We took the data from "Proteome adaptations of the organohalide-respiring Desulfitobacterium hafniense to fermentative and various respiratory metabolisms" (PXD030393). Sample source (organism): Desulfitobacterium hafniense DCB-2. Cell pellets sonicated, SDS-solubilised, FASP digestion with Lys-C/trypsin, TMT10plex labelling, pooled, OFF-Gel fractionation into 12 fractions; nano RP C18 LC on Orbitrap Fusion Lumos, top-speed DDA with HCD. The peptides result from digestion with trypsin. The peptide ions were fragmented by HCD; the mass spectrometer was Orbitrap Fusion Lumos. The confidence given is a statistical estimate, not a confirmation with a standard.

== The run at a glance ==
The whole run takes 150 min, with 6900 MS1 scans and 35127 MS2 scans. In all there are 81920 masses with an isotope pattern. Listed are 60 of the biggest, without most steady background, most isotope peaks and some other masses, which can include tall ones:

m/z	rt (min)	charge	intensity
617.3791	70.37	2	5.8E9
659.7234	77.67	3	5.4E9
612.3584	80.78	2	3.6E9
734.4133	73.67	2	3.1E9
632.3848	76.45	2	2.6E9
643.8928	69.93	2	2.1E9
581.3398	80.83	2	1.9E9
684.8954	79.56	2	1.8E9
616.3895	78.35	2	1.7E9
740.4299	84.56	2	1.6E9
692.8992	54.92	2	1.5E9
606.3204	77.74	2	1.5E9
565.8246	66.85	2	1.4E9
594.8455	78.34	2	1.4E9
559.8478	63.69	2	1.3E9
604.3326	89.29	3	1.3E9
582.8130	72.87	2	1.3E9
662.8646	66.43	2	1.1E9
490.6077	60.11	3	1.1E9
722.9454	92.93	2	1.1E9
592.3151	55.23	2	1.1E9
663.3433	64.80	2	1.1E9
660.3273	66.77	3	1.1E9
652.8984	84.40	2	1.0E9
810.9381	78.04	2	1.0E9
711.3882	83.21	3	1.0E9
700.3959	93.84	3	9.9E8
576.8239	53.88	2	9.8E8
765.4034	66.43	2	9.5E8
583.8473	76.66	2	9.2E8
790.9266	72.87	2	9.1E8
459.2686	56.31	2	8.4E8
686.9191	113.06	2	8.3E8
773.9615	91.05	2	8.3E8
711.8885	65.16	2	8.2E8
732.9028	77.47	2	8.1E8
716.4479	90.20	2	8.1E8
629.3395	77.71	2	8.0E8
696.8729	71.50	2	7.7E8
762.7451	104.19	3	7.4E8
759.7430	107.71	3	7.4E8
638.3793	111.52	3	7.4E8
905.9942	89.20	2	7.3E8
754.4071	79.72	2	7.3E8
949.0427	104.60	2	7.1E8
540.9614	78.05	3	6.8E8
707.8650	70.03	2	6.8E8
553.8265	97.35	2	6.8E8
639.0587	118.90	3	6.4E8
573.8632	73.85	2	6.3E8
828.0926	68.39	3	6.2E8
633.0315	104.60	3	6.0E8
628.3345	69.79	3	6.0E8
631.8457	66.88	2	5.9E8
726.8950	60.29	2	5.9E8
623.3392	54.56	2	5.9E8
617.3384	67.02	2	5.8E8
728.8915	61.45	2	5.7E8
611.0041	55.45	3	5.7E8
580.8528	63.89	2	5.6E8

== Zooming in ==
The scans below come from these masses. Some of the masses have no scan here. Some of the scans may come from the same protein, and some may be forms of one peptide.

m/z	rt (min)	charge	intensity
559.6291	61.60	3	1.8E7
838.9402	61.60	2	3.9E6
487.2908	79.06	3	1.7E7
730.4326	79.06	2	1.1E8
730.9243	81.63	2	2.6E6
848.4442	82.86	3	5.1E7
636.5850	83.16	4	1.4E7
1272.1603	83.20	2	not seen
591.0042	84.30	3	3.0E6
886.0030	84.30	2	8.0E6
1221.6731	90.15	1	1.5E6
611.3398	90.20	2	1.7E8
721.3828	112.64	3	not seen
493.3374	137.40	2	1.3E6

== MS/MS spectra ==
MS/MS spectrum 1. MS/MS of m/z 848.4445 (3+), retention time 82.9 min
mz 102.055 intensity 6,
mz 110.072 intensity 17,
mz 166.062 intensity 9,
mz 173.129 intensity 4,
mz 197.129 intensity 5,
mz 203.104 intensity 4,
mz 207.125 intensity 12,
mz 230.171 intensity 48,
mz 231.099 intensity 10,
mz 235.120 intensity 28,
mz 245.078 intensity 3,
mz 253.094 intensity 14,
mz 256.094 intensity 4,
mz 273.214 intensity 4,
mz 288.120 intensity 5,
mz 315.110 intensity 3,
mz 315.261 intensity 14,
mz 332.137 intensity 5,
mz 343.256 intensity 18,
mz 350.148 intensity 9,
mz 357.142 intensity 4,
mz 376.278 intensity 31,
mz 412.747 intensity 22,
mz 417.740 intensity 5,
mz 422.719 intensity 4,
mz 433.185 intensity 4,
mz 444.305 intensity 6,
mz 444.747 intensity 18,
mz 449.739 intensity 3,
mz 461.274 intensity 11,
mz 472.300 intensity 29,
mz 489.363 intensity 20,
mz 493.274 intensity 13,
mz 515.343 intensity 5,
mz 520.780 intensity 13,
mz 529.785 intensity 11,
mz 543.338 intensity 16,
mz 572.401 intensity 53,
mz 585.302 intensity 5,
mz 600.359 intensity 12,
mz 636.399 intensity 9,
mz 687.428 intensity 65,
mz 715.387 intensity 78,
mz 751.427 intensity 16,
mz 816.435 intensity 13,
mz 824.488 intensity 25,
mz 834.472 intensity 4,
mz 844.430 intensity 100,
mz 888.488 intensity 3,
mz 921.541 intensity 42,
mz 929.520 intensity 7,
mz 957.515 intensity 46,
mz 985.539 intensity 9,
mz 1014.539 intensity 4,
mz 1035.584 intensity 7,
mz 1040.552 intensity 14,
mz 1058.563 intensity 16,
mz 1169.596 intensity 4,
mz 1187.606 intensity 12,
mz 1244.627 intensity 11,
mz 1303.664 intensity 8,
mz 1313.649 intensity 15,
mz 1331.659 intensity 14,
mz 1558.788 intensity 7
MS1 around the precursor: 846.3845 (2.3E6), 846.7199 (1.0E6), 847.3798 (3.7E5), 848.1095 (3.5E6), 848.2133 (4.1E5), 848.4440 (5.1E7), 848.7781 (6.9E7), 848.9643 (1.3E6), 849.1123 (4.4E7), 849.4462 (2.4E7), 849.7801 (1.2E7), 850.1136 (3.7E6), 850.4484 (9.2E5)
Proposed sequence: [+229.1629]-IEAGDELTEGSINPHDM[+15.9949]LK[+229.1629]
How sure: 0.99
Competing matches: none close
Fragment assignments: 102.055 -> imm. E, 110.072 -> imm. H, 203.104 -> internal TE-CO, 207.125 -> internal PH-CO, 230.171 -> tag ion, 231.099 -> internal TE, 235.120 -> internal PH, 245.078 -> internal DE, 253.094 -> internal HD, 288.120 -> internal TEG, 315.261 -> a1, 343.256 -> b1, 350.148 -> internal PHD, 376.278 -> y1, 412.747 -> y5-CH4SO++, 444.305 -> a2, 444.747 -> y5++, 461.274 -> y6-CH4SO++, 472.300 -> b2, 489.363 -> y2, 493.274 -> y6++, 515.343 -> a3, 543.338 -> b3, 572.401 -> y3-CH4SO, 600.359 -> b4, 636.399 -> y3, 687.428 -> y4-CH4SO, 715.387 -> b5, 751.427 -> y4, 816.435 -> a6, 824.488 -> y5-CH4SO, 844.430 -> b6, 888.488 -> y5, 921.541 -> y6-CH4SO, 929.520 -> a7, 957.515 -> b7, 985.539 -> y6, 1035.584 -> y7-CH4SO, 1040.552 -> b8-H2O, 1058.563 -> b8, 1169.596 -> b9-H2O, 1187.606 -> b9, 1244.627 -> b10, 1303.664 -> a11, 1313.649 -> b11-H2O, 1331.659 -> b11, 1558.788 -> b13

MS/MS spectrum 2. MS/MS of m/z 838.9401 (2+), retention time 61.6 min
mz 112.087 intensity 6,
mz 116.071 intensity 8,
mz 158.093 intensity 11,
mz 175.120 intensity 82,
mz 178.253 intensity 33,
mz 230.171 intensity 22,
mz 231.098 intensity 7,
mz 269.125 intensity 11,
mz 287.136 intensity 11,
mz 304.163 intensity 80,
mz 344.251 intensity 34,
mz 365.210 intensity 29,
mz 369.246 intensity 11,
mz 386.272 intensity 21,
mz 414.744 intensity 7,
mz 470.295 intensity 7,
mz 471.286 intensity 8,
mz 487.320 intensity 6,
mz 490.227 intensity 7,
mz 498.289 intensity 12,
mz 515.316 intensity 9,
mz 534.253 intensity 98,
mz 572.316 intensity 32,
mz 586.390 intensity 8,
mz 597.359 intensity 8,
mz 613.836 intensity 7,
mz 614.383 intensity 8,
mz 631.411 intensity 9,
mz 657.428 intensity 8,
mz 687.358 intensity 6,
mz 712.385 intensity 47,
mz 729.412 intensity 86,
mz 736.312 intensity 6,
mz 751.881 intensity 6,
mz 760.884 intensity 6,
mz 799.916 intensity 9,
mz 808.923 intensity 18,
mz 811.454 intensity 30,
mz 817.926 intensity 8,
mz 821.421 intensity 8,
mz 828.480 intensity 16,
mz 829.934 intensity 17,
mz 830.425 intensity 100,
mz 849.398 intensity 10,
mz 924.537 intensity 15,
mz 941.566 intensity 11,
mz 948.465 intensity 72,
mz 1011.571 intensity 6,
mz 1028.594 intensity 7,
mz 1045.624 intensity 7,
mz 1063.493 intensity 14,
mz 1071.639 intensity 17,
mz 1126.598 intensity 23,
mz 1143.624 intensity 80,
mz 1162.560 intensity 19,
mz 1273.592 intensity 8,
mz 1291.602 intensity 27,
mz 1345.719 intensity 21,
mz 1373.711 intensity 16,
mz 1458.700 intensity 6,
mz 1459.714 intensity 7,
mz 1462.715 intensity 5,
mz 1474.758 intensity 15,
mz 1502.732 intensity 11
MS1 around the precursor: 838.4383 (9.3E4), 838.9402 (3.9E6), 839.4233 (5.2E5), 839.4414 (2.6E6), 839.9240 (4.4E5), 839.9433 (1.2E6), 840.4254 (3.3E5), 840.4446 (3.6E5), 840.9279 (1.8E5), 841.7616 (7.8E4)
Proposed sequence: [+229.1629]-REVDVISDTEER
How sure: 0.99
Competing matches: none close
Fragment assignments: 112.087 -> imm. R-NH3, 158.093 -> y1-NH3, 175.120 -> y1, 230.171 -> tag ion, 231.098 -> internal TE, 287.136 -> y2-NH3, 304.163 -> y2, 386.272 -> b1, 471.286 -> b6++, 487.320 -> a2, 498.289 -> b2-NH3, 515.316 -> b2, 534.253 -> y4, 572.316 -> b8++, 586.390 -> a3, 597.359 -> b3-NH3, 613.836 -> b9-H2O++, 614.383 -> b3, 687.358 -> b10++, 712.385 -> b4-NH3, 729.412 -> b4, 736.312 -> y6, 751.881 -> b11++, 811.454 -> b5-NH3, 828.480 -> b5, 829.934 -> precursor-H2O++, 830.425 -> precursor-NH3++, 849.398 -> y7, 924.537 -> b6-NH3, 941.566 -> b6, 948.465 -> y8, 1011.571 -> b7-NH3, 1028.594 -> b7, 1063.493 -> y9, 1126.598 -> b8-NH3, 1143.624 -> b8, 1162.560 -> y10, 1273.592 -> y11-H2O, 1291.602 -> y11, 1345.719 -> a10, 1373.711 -> b10

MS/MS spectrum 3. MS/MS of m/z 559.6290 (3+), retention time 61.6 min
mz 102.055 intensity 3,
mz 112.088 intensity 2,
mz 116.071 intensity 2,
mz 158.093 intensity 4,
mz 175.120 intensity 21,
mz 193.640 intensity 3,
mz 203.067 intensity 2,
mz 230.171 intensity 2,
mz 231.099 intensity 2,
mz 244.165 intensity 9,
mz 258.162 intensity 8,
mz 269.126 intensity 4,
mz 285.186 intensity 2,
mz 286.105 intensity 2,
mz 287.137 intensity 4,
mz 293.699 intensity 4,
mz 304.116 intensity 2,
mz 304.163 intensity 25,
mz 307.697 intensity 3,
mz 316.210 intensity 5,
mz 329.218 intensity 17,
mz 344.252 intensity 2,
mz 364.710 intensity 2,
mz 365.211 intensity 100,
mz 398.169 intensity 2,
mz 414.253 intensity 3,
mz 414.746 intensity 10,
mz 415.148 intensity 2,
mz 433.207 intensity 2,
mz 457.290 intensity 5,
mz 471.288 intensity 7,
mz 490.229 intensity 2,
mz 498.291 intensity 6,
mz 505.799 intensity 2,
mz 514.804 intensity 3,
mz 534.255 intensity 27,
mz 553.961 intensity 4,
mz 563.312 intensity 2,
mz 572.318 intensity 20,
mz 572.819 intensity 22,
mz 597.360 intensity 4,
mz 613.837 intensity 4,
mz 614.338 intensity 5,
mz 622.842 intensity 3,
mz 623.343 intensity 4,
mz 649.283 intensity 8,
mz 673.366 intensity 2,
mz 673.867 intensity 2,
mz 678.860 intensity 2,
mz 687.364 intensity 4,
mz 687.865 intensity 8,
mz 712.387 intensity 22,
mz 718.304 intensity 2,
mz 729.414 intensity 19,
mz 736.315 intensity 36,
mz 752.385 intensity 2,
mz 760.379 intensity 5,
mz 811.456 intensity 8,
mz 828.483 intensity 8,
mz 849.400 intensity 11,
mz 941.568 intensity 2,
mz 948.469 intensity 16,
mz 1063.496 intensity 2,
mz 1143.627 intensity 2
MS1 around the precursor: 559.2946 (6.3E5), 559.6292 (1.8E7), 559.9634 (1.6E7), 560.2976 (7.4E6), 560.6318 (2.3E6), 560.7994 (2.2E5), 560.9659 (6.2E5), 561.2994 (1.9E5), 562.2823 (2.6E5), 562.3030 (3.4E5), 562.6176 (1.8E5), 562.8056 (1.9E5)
The same neutral mass as scan 2, in a different charge state and at about the same time. Recurring here: that scan's b10++, y1, y2, y4, y6, y7, y8 and y9.
Proposed sequence: [+229.1629]-REVDVISDTEER
How sure: 0.99
Competing matches: none close
Fragment assignments: 102.055 -> imm. E, 112.088 -> imm. R-NH3, 158.093 -> y1-NH3, 175.120 -> y1, 193.640 -> b1++, 203.067 -> internal SD, 230.171 -> tag ion, 231.099 -> internal TE, 258.162 -> b2++, 286.105 -> internal SDT-H2O, 287.137 -> y2-NH3, 304.116 -> internal SDT, 304.163 -> y2, 307.697 -> b3++, 365.211 -> b4++, 414.746 -> b5++, 433.207 -> y3, 471.288 -> b6++, 498.291 -> b2-NH3, 505.799 -> b7-H2O++, 514.804 -> b7++, 534.255 -> y4, 563.312 -> b8-H2O++, 572.318 -> b8++, 572.819 -> b8++ isotope, 597.360 -> b3-NH3, 613.837 -> b9-H2O++, 614.338 -> b9-H2O++ isotope, 622.842 -> b9++, 623.343 -> b9++ isotope, 649.283 -> y5, 687.364 -> b10++, 712.387 -> b4-NH3, 718.304 -> y6-H2O, 729.414 -> b4, 736.315 -> y6, 811.456 -> b5-NH3, 828.483 -> b5, 849.400 -> y7, 941.568 -> b6, 948.469 -> y8, 1063.496 -> y9, 1143.627 -> b8

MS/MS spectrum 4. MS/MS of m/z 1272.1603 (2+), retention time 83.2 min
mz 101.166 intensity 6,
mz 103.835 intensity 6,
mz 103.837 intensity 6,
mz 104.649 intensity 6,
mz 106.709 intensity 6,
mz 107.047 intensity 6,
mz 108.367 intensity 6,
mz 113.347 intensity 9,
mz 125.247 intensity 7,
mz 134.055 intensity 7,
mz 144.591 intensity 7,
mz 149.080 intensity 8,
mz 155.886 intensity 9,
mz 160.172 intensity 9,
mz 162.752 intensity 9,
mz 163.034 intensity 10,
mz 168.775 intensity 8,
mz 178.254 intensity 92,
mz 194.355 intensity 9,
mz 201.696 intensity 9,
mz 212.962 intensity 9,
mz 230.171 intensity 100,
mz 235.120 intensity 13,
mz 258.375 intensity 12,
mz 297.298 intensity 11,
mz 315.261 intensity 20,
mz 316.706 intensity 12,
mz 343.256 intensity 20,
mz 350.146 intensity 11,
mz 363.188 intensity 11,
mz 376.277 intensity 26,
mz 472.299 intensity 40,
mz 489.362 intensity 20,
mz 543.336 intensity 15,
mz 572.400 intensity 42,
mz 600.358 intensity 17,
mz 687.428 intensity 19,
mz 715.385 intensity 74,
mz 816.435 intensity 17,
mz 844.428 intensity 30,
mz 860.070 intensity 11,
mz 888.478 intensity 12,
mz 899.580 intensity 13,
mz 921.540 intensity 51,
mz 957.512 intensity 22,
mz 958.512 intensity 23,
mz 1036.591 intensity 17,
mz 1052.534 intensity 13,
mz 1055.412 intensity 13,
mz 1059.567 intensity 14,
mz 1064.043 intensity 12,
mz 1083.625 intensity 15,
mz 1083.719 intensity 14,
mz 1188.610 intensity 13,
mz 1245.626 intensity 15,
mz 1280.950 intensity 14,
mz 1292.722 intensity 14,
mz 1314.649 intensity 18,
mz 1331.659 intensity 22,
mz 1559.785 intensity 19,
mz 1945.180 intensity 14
The same neutral mass as scan 1, in a different charge state and at about the same time. Recurring here: scan 1's b4, b5, b6, b7, b11, y1, y2 and y5.
Proposed sequence: [+229.1629]-IEAGDELTEGSINPHDM[+15.9949]LK[+229.1629]
How sure: 0.99
Competing matches: none close
Fragment assignments: 230.171 -> tag ion, 315.261 -> a1, 343.256 -> b1, 350.146 -> internal PHD, 376.277 -> y1, 472.299 -> b2, 489.362 -> y2, 543.336 -> b3, 572.400 -> y3-CH4SO, 600.358 -> b4, 687.428 -> y4-CH4SO, 715.385 -> b5, 816.435 -> a6, 844.428 -> b6, 888.478 -> y5, 921.540 -> y6-CH4SO, 957.512 -> b7, 958.512 -> b7 isotope, 1292.722 -> y10-CH4SO, 1331.659 -> b11

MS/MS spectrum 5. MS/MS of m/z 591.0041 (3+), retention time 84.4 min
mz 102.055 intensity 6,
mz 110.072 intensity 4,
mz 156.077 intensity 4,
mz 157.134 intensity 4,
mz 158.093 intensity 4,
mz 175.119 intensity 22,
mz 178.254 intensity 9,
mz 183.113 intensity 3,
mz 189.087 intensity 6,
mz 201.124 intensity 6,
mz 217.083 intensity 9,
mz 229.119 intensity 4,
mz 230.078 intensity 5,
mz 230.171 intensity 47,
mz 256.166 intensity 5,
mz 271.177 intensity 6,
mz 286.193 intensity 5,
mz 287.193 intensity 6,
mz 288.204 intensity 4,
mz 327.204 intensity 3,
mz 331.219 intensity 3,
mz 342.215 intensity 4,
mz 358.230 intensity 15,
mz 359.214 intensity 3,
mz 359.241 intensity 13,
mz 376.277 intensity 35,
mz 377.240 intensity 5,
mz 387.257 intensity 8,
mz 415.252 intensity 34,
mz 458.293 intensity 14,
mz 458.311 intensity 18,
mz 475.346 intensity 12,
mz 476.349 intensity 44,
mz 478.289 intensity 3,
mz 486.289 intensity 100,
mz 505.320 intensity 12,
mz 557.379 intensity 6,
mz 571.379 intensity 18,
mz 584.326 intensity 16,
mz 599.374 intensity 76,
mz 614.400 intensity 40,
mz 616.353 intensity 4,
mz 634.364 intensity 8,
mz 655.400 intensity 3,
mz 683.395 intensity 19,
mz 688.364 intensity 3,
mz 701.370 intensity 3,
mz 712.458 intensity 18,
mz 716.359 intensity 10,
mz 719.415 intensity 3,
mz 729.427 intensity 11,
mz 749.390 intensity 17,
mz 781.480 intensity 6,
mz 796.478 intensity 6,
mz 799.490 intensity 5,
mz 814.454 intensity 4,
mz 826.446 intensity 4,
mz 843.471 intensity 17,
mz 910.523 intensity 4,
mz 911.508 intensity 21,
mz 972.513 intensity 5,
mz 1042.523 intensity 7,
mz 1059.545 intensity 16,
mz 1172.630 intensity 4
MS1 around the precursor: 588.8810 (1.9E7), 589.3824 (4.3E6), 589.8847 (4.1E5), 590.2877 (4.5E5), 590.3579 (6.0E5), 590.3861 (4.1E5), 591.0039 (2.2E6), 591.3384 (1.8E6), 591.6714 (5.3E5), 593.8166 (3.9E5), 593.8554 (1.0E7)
Proposed sequence: [+229.1629]-GQAIISENDGVVAIR
How sure: 0.99
Competing matches: none close
Fragment assignments: 102.055 -> imm. E, 158.093 -> y1-NH3, 175.119 -> y1, 183.113 -> internal IS-H2O, 189.087 -> internal SE-CO, 201.124 -> internal IS, 217.083 -> internal SE, 230.078 -> internal ND, 230.171 -> tag ion, 256.166 -> internal GVV, 271.177 -> y2-NH3, 287.193 -> b1, 288.204 -> y2, 327.204 -> internal GVVA, 342.215 -> y3-NH3, 359.241 -> y3, 387.257 -> a2, 415.252 -> b2, 458.293 -> a3, 458.311 -> y4, 486.289 -> b3, 557.379 -> y5, 571.379 -> a4, 599.374 -> b4, 614.400 -> y6, 712.458 -> b5, 729.427 -> y7, 781.480 -> b6-H2O, 799.490 -> b6, 826.446 -> y8-NH3, 843.471 -> y8, 910.523 -> b7-H2O, 911.508 -> b7-NH3, 972.513 -> y9, 1042.523 -> y10-NH3, 1059.545 -> y10, 1172.630 -> y11

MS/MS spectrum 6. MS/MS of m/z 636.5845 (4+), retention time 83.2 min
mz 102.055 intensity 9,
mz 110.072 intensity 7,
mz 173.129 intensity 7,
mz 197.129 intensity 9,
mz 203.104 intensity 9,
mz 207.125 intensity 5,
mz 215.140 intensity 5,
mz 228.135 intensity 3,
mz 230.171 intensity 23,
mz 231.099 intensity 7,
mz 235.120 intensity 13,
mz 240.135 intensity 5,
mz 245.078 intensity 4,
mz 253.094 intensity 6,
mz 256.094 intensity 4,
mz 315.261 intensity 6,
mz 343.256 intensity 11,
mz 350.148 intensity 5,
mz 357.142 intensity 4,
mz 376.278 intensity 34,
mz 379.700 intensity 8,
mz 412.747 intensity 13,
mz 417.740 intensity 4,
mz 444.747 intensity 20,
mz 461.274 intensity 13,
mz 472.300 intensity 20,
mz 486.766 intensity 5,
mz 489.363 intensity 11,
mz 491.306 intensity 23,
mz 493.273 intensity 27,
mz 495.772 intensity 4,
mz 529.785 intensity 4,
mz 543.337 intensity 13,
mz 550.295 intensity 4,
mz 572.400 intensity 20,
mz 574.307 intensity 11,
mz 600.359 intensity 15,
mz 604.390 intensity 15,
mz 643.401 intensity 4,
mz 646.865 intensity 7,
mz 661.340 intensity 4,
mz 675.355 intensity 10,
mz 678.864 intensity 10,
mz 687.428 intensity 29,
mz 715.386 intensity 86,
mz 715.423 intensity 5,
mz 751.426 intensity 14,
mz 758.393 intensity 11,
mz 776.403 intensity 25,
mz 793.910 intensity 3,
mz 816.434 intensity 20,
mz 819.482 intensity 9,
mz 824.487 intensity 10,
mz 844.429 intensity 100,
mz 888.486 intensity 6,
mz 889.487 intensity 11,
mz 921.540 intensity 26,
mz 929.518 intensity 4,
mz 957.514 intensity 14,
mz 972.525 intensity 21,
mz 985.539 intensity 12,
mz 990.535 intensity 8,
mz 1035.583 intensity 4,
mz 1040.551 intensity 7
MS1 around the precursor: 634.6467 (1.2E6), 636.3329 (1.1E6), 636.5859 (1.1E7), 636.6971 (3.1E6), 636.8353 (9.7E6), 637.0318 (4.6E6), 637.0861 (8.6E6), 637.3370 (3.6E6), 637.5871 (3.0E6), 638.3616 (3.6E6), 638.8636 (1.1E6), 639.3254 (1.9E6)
The same neutral mass as scan 1, at another charge and at about the same time. The peaks in common include that scan's b7, y1, y2, y4, y5, y5++, y6 and y6++.
Proposed sequence: [+229.1629]-IEAGDELTEGSINPHDM[+15.9949]LK[+229.1629]
How sure: 0.99
Competing matches: none close
Fragment assignments: 102.055 -> imm. E, 110.072 -> imm. H, 197.129 -> internal LT-H2O, 203.104 -> internal TE-CO, 207.125 -> internal PH-CO, 215.140 -> internal LT, 228.135 -> internal IN, 230.171 -> tag ion, 231.099 -> internal TE, 235.120 -> internal PH, 245.078 -> internal DE, 253.094 -> internal HD, 315.261 -> a1, 343.256 -> b1, 350.148 -> internal PHD, 376.278 -> y1, 412.747 -> y5-CH4SO++, 444.747 -> y5++, 461.274 -> y6-CH4SO++, 472.300 -> b2, 489.363 -> y2, 493.273 -> y6++, 543.337 -> b3, 550.295 -> y7++, 572.400 -> y3-CH4SO, 600.359 -> b4, 646.865 -> y10-CH4SO++, 678.864 -> y10++, 687.428 -> y4-CH4SO, 715.386 -> b5, 751.426 -> y4, 793.910 -> y12++, 816.434 -> a6, 824.487 -> y5-CH4SO, 844.429 -> b6, 888.486 -> y5, 921.540 -> y6-CH4SO, 929.518 -> a7, 957.514 -> b7, 985.539 -> y6, 1035.583 -> y7-CH4SO, 1040.551 -> b8-H2O

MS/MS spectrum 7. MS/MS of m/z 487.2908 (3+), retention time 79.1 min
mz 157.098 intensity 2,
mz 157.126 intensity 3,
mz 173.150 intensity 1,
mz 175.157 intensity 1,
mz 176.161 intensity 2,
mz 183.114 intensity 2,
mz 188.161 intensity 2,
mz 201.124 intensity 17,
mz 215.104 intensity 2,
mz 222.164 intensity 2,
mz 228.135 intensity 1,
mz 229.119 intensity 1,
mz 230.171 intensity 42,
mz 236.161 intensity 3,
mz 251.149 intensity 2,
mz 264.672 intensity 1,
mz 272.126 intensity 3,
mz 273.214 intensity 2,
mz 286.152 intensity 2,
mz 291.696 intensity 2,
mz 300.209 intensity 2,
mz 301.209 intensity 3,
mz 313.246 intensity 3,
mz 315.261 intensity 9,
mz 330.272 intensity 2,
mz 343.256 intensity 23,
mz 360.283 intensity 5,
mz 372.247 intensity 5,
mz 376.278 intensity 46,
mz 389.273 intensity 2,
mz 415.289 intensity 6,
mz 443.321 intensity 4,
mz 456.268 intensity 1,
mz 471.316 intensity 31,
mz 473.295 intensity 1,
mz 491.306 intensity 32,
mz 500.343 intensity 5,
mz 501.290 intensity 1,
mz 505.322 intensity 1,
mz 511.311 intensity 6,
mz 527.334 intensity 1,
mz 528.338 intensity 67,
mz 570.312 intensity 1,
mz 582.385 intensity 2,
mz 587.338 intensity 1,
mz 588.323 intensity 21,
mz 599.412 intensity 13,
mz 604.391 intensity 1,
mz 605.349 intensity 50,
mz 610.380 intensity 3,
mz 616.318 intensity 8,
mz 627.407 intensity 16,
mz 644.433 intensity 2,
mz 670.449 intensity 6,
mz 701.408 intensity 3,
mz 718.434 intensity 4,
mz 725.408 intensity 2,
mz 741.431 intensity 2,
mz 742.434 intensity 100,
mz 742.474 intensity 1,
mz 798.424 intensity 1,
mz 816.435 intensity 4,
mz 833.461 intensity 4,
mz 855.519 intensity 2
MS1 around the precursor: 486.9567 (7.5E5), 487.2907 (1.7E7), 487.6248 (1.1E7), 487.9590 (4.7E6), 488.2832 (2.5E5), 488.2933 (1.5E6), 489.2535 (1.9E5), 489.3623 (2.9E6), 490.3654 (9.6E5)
Proposed sequence: [+229.1629]-LQGVDINDK[+229.1629]
How sure: 0.99
Competing matches: none close
Fragment assignments: 157.098 -> internal GV, 201.124 -> internal DI-CO, 215.104 -> internal VD, 228.135 -> internal IN, 229.119 -> internal DI, 230.171 -> tag ion, 272.126 -> internal GVD, 315.261 -> a1, 343.256 -> b1, 376.278 -> y1, 443.321 -> a2, 471.316 -> b2, 473.295 -> y2-H2O, 491.306 -> y2, 500.343 -> a3, 511.311 -> b3-NH3, 528.338 -> b3, 587.338 -> y3-H2O, 588.323 -> y3-NH3, 599.412 -> a4, 605.349 -> y3, 610.380 -> b4-NH3, 627.407 -> b4, 701.408 -> y4-NH3, 718.434 -> y4, 725.408 -> b5-NH3, 742.434 -> b5, 816.435 -> y5-NH3, 833.461 -> y5, 855.519 -> b6

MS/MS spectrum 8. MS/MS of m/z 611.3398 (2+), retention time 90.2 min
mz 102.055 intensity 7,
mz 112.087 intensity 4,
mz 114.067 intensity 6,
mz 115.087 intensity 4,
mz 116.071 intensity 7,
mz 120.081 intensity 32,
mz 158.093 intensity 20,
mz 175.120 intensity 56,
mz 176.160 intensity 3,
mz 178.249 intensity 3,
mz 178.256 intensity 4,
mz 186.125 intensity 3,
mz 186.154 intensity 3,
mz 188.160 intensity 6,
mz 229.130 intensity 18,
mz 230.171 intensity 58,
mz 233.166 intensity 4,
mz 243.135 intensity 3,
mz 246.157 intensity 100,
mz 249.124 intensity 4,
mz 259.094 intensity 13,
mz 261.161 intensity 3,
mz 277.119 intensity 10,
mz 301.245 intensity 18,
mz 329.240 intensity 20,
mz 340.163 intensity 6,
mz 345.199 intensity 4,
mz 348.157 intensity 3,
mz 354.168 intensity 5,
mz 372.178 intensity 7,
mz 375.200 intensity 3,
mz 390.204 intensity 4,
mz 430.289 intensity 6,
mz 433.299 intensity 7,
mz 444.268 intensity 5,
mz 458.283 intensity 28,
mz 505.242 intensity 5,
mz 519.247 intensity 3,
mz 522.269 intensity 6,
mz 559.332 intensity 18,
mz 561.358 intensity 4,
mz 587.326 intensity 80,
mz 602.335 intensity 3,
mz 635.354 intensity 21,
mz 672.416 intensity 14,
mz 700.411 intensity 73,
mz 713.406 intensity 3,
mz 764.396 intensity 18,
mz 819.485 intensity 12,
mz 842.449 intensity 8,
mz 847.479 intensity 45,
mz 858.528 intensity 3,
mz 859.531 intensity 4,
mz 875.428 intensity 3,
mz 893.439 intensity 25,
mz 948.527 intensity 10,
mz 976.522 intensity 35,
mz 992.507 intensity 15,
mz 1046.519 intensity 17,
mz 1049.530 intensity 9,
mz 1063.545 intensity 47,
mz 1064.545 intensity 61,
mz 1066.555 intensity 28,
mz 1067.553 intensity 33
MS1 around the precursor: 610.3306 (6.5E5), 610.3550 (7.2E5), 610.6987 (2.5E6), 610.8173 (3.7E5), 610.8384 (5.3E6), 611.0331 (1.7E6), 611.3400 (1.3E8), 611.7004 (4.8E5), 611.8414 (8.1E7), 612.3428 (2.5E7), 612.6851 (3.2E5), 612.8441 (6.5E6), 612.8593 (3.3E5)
Proposed sequence: [+229.1629]-VEELFEAR
How sure: 0.99
Competing matches: none close
Fragment assignments: 102.055 -> imm. E, 112.087 -> imm. R-NH3, 120.081 -> imm. F, 158.093 -> y1-NH3, 175.120 -> y1, 229.130 -> y2-NH3, 230.171 -> tag ion, 233.166 -> internal LF-CO, 243.135 -> internal EL, 246.157 -> y2, 249.124 -> internal FE-CO, 259.094 -> internal EE, 261.161 -> internal LF, 277.119 -> internal FE, 301.245 -> a1, 329.240 -> b1, 348.157 -> internal FEA, 354.168 -> internal EEL-H2O, 372.178 -> internal EEL, 375.200 -> y3, 390.204 -> internal ELF, 430.289 -> a2, 458.283 -> b2, 505.242 -> y4-NH3, 519.247 -> internal EELF, 522.269 -> y4, 559.332 -> a3, 587.326 -> b3, 602.335 -> precursor-H2O++, 635.354 -> y5, 672.416 -> a4, 700.411 -> b4, 764.396 -> y6, 819.485 -> a5, 847.479 -> b5, 875.428 -> y7-H2O, 893.439 -> y7, 948.527 -> a6, 976.522 -> b6

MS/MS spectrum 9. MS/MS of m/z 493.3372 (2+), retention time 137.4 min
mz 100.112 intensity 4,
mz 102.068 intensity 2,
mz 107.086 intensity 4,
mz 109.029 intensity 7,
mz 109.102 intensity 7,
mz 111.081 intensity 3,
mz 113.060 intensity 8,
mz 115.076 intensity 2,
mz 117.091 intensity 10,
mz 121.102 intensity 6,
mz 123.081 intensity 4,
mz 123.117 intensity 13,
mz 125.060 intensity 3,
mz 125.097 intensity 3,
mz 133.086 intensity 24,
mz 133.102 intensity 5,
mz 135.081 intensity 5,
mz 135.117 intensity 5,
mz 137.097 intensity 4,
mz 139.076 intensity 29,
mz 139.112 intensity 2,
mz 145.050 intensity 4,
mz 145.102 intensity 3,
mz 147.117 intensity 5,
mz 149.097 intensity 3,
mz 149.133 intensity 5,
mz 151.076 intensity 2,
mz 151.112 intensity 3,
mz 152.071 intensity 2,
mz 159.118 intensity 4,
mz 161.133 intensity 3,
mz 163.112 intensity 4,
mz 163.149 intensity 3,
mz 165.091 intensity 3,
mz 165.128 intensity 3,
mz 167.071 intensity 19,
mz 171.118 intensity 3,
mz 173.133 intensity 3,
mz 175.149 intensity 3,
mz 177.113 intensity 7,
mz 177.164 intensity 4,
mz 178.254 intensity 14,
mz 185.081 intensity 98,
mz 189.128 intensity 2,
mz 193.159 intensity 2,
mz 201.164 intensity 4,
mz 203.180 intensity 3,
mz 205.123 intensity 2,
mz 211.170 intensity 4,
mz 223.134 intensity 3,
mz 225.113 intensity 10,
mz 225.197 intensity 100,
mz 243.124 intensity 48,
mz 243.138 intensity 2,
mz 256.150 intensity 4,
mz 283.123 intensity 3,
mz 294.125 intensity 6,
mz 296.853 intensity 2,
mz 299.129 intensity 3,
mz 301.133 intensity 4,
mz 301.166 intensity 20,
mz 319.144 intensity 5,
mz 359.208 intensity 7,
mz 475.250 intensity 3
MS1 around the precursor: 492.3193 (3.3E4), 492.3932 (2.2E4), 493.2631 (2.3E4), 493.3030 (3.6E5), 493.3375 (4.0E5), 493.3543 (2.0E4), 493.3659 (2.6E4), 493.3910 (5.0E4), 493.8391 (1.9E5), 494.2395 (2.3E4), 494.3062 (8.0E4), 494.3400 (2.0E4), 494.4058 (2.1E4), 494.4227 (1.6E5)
Proposed sequence: no peptide assigned

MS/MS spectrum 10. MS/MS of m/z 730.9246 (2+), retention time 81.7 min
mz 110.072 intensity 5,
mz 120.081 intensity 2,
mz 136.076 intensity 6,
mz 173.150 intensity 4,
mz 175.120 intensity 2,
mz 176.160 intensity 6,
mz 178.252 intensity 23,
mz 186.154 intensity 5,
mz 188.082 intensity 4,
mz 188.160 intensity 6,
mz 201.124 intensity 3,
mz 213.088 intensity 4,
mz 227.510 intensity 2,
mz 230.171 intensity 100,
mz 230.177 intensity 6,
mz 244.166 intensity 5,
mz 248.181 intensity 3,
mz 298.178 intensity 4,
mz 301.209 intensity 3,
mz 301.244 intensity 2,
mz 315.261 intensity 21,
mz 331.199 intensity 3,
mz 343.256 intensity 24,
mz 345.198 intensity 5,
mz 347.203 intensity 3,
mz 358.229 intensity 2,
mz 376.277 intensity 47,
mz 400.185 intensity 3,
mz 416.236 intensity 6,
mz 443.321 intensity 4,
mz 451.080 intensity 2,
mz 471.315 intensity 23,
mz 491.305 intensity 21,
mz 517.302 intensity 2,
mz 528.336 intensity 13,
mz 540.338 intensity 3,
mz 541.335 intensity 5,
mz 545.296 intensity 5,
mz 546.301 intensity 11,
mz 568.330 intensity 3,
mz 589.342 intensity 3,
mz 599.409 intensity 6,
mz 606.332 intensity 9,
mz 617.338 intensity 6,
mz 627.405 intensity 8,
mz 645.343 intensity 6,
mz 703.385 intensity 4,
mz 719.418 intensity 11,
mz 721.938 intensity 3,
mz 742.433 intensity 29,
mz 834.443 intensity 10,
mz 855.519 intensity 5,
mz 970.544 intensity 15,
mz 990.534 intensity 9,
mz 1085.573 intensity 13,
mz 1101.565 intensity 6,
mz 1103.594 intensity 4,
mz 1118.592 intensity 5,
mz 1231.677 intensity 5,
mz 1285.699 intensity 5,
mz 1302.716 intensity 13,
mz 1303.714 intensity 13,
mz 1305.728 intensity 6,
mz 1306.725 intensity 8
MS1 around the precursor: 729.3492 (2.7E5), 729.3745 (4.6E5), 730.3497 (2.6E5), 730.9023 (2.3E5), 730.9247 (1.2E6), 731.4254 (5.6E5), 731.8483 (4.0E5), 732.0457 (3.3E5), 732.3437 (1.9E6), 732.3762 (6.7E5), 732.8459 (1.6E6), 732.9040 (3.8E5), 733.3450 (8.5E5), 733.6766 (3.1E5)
Compared with scan 7, this peptide measures about 0.98 Da heavier. Shared peaks include scan 7's b1, b2, b3, b4, b5, b6, y1 and y2. Shifted by that mass: that scan's y3 to 606.332, y4 to 719.418, y5 to 834.443.
Proposed sequence: [+229.1629]-LQGVDIN[+0.9840]DK[+229.1629]
How sure: 0.99
Competing matches: none close
Fragment assignments: 230.171 -> tag ion, 315.261 -> a1, 343.256 -> b1, 376.277 -> y1, 400.185 -> internal QGVD, 443.321 -> a2, 471.315 -> b2, 491.305 -> y2, 528.336 -> b3, 599.409 -> a4, 606.332 -> y3, 627.405 -> b4, 719.418 -> y4, 742.433 -> b5, 834.443 -> y5, 855.519 -> b6, 970.544 -> b7, 990.534 -> y7, 1085.573 -> b8, 1101.565 -> y8-NH3, 1118.592 -> y8

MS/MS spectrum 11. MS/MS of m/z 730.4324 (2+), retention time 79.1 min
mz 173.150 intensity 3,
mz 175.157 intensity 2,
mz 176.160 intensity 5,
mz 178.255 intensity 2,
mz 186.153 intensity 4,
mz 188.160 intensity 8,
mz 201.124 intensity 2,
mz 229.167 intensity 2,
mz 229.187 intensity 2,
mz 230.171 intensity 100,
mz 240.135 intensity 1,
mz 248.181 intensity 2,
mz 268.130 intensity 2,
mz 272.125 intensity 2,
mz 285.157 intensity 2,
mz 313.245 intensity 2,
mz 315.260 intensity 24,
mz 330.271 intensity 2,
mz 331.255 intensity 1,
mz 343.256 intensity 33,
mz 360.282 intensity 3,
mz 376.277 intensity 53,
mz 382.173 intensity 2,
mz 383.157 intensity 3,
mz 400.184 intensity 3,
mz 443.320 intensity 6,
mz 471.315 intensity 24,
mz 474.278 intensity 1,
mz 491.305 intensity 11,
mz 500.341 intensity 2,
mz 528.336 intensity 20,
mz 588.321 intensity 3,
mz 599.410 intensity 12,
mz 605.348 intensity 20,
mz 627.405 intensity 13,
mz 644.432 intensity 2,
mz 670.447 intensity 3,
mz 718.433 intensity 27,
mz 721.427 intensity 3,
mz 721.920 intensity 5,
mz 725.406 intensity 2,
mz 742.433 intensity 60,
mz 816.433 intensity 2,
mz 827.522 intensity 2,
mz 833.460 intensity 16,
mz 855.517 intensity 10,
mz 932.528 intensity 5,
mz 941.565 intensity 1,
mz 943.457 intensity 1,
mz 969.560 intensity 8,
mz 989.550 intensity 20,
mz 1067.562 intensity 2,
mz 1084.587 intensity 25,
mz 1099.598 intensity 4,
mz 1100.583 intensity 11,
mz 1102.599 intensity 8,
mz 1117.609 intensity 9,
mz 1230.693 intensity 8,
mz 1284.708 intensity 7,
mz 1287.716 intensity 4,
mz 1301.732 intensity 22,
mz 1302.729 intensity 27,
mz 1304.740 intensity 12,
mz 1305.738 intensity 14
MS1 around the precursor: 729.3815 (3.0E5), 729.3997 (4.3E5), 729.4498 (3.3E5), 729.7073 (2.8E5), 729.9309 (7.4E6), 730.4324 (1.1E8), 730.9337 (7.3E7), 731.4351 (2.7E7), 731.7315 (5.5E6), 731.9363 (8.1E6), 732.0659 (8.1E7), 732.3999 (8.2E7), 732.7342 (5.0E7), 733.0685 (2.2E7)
Same neutral mass as scan 7, at another charge and at about the same time. Recurring here: scan 7's b4, b5, b6, y1, y2, y3, y4 and y5.
Proposed sequence: [+229.1629]-LQGVDINDK[+229.1629]
How sure: 0.99
Competing matches: none close
Fragment assignments: 230.171 -> tag ion, 272.125 -> internal GVD, 285.157 -> internal QGV, 315.260 -> a1, 343.256 -> b1, 376.277 -> y1, 400.184 -> internal QGVD, 443.320 -> a2, 471.315 -> b2, 474.278 -> y2-NH3, 491.305 -> y2, 500.341 -> a3, 528.336 -> b3, 588.321 -> y3-NH3, 599.410 -> a4, 605.348 -> y3, 627.405 -> b4, 718.433 -> y4, 721.427 -> precursor-H2O++, 721.920 -> precursor-NH3++, 725.406 -> b5-NH3, 742.433 -> b5, 816.433 -> y5-NH3, 827.522 -> a6, 833.460 -> y5, 855.517 -> b6, 932.528 -> y6, 941.565 -> a7, 969.560 -> b7, 989.550 -> y7, 1067.562 -> b8-NH3, 1084.587 -> b8, 1099.598 -> y8-H2O, 1100.583 -> y8-NH3, 1117.609 -> y8

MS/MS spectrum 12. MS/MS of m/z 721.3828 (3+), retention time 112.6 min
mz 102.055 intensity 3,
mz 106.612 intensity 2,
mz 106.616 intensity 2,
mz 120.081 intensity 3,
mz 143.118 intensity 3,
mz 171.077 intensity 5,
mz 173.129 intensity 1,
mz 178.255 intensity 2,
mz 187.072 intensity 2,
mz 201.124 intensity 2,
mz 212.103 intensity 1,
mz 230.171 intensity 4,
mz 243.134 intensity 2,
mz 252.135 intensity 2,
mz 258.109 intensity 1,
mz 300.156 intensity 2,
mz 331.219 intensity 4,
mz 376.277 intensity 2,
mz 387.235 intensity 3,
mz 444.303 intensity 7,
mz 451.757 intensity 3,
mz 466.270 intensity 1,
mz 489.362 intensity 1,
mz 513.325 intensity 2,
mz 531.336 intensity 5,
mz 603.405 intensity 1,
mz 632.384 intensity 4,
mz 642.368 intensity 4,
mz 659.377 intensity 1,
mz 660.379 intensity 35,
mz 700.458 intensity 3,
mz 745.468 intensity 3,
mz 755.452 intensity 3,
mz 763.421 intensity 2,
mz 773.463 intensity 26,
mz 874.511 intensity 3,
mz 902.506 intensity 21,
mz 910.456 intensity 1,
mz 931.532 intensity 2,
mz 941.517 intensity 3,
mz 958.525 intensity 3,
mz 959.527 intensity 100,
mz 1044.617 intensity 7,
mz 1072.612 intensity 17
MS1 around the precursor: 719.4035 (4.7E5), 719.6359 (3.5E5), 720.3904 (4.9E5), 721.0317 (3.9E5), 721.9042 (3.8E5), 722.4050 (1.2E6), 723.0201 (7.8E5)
Proposed sequence: [+229.1629]-ELFSGM[+15.9949]FEEFPNLK[+229.1629]
How sure: 0.90
Competing matches: none close
Fragment assignments: 102.055 -> imm. E, 120.081 -> imm. F, 212.103 -> internal PN, 230.171 -> tag ion, 331.219 -> a1, 376.277 -> y1, 444.303 -> a2, 489.362 -> y2, 603.405 -> y3, 700.458 -> y4, 763.421 -> b5, 910.456 -> b6

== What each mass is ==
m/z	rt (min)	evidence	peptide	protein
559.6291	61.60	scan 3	[+229.1629]-REVDVISDTEER	rpoC
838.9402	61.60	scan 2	[+229.1629]-REVDVISDTEER	rpoC
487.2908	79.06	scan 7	[+229.1629]-LQGVDINDK[+229.1629]	rpoC
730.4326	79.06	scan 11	[+229.1629]-LQGVDINDK[+229.1629]	rpoC
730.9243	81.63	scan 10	[+229.1629]-LQGVDIN[+0.9840]DK[+229.1629]	rpoC
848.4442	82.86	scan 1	[+229.1629]-IEAGDELTEGSINPHDM[+15.9949]LK[+229.1629]	rpoC
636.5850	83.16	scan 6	[+229.1629]-IEAGDELTEGSINPHDM[+15.9949]LK[+229.1629]	rpoC
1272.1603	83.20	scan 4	[+229.1629]-IEAGDELTEGSINPHDM[+15.9949]LK[+229.1629]	rpoC
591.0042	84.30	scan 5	[+229.1629]-GQAIISENDGVVAIR	rpoC
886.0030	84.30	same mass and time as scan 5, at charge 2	[+229.1629]-GQAIISENDGVVAIR	rpoC
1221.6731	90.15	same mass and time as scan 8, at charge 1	[+229.1629]-VEELFEAR	rpoC
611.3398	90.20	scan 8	[+229.1629]-VEELFEAR	rpoC
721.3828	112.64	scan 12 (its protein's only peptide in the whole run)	[+229.1629]-ELFSGM[+15.9949]FEEFPNLK[+229.1629]	Amidohydrolase 2 (B8FQI4) (rests on one peptide)
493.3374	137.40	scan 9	unknown	-

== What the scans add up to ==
- Scans 1, 2, 3, 4, 5, 6, 7, 8, 10 and 11: 5 peptides of DNA-directed RNA polymerase subunit beta' (rpoC, Q250N9). These scans cover residues 917-924, 928-942, 948-959, 978-996 and 1017-1025 of its 1161 residues.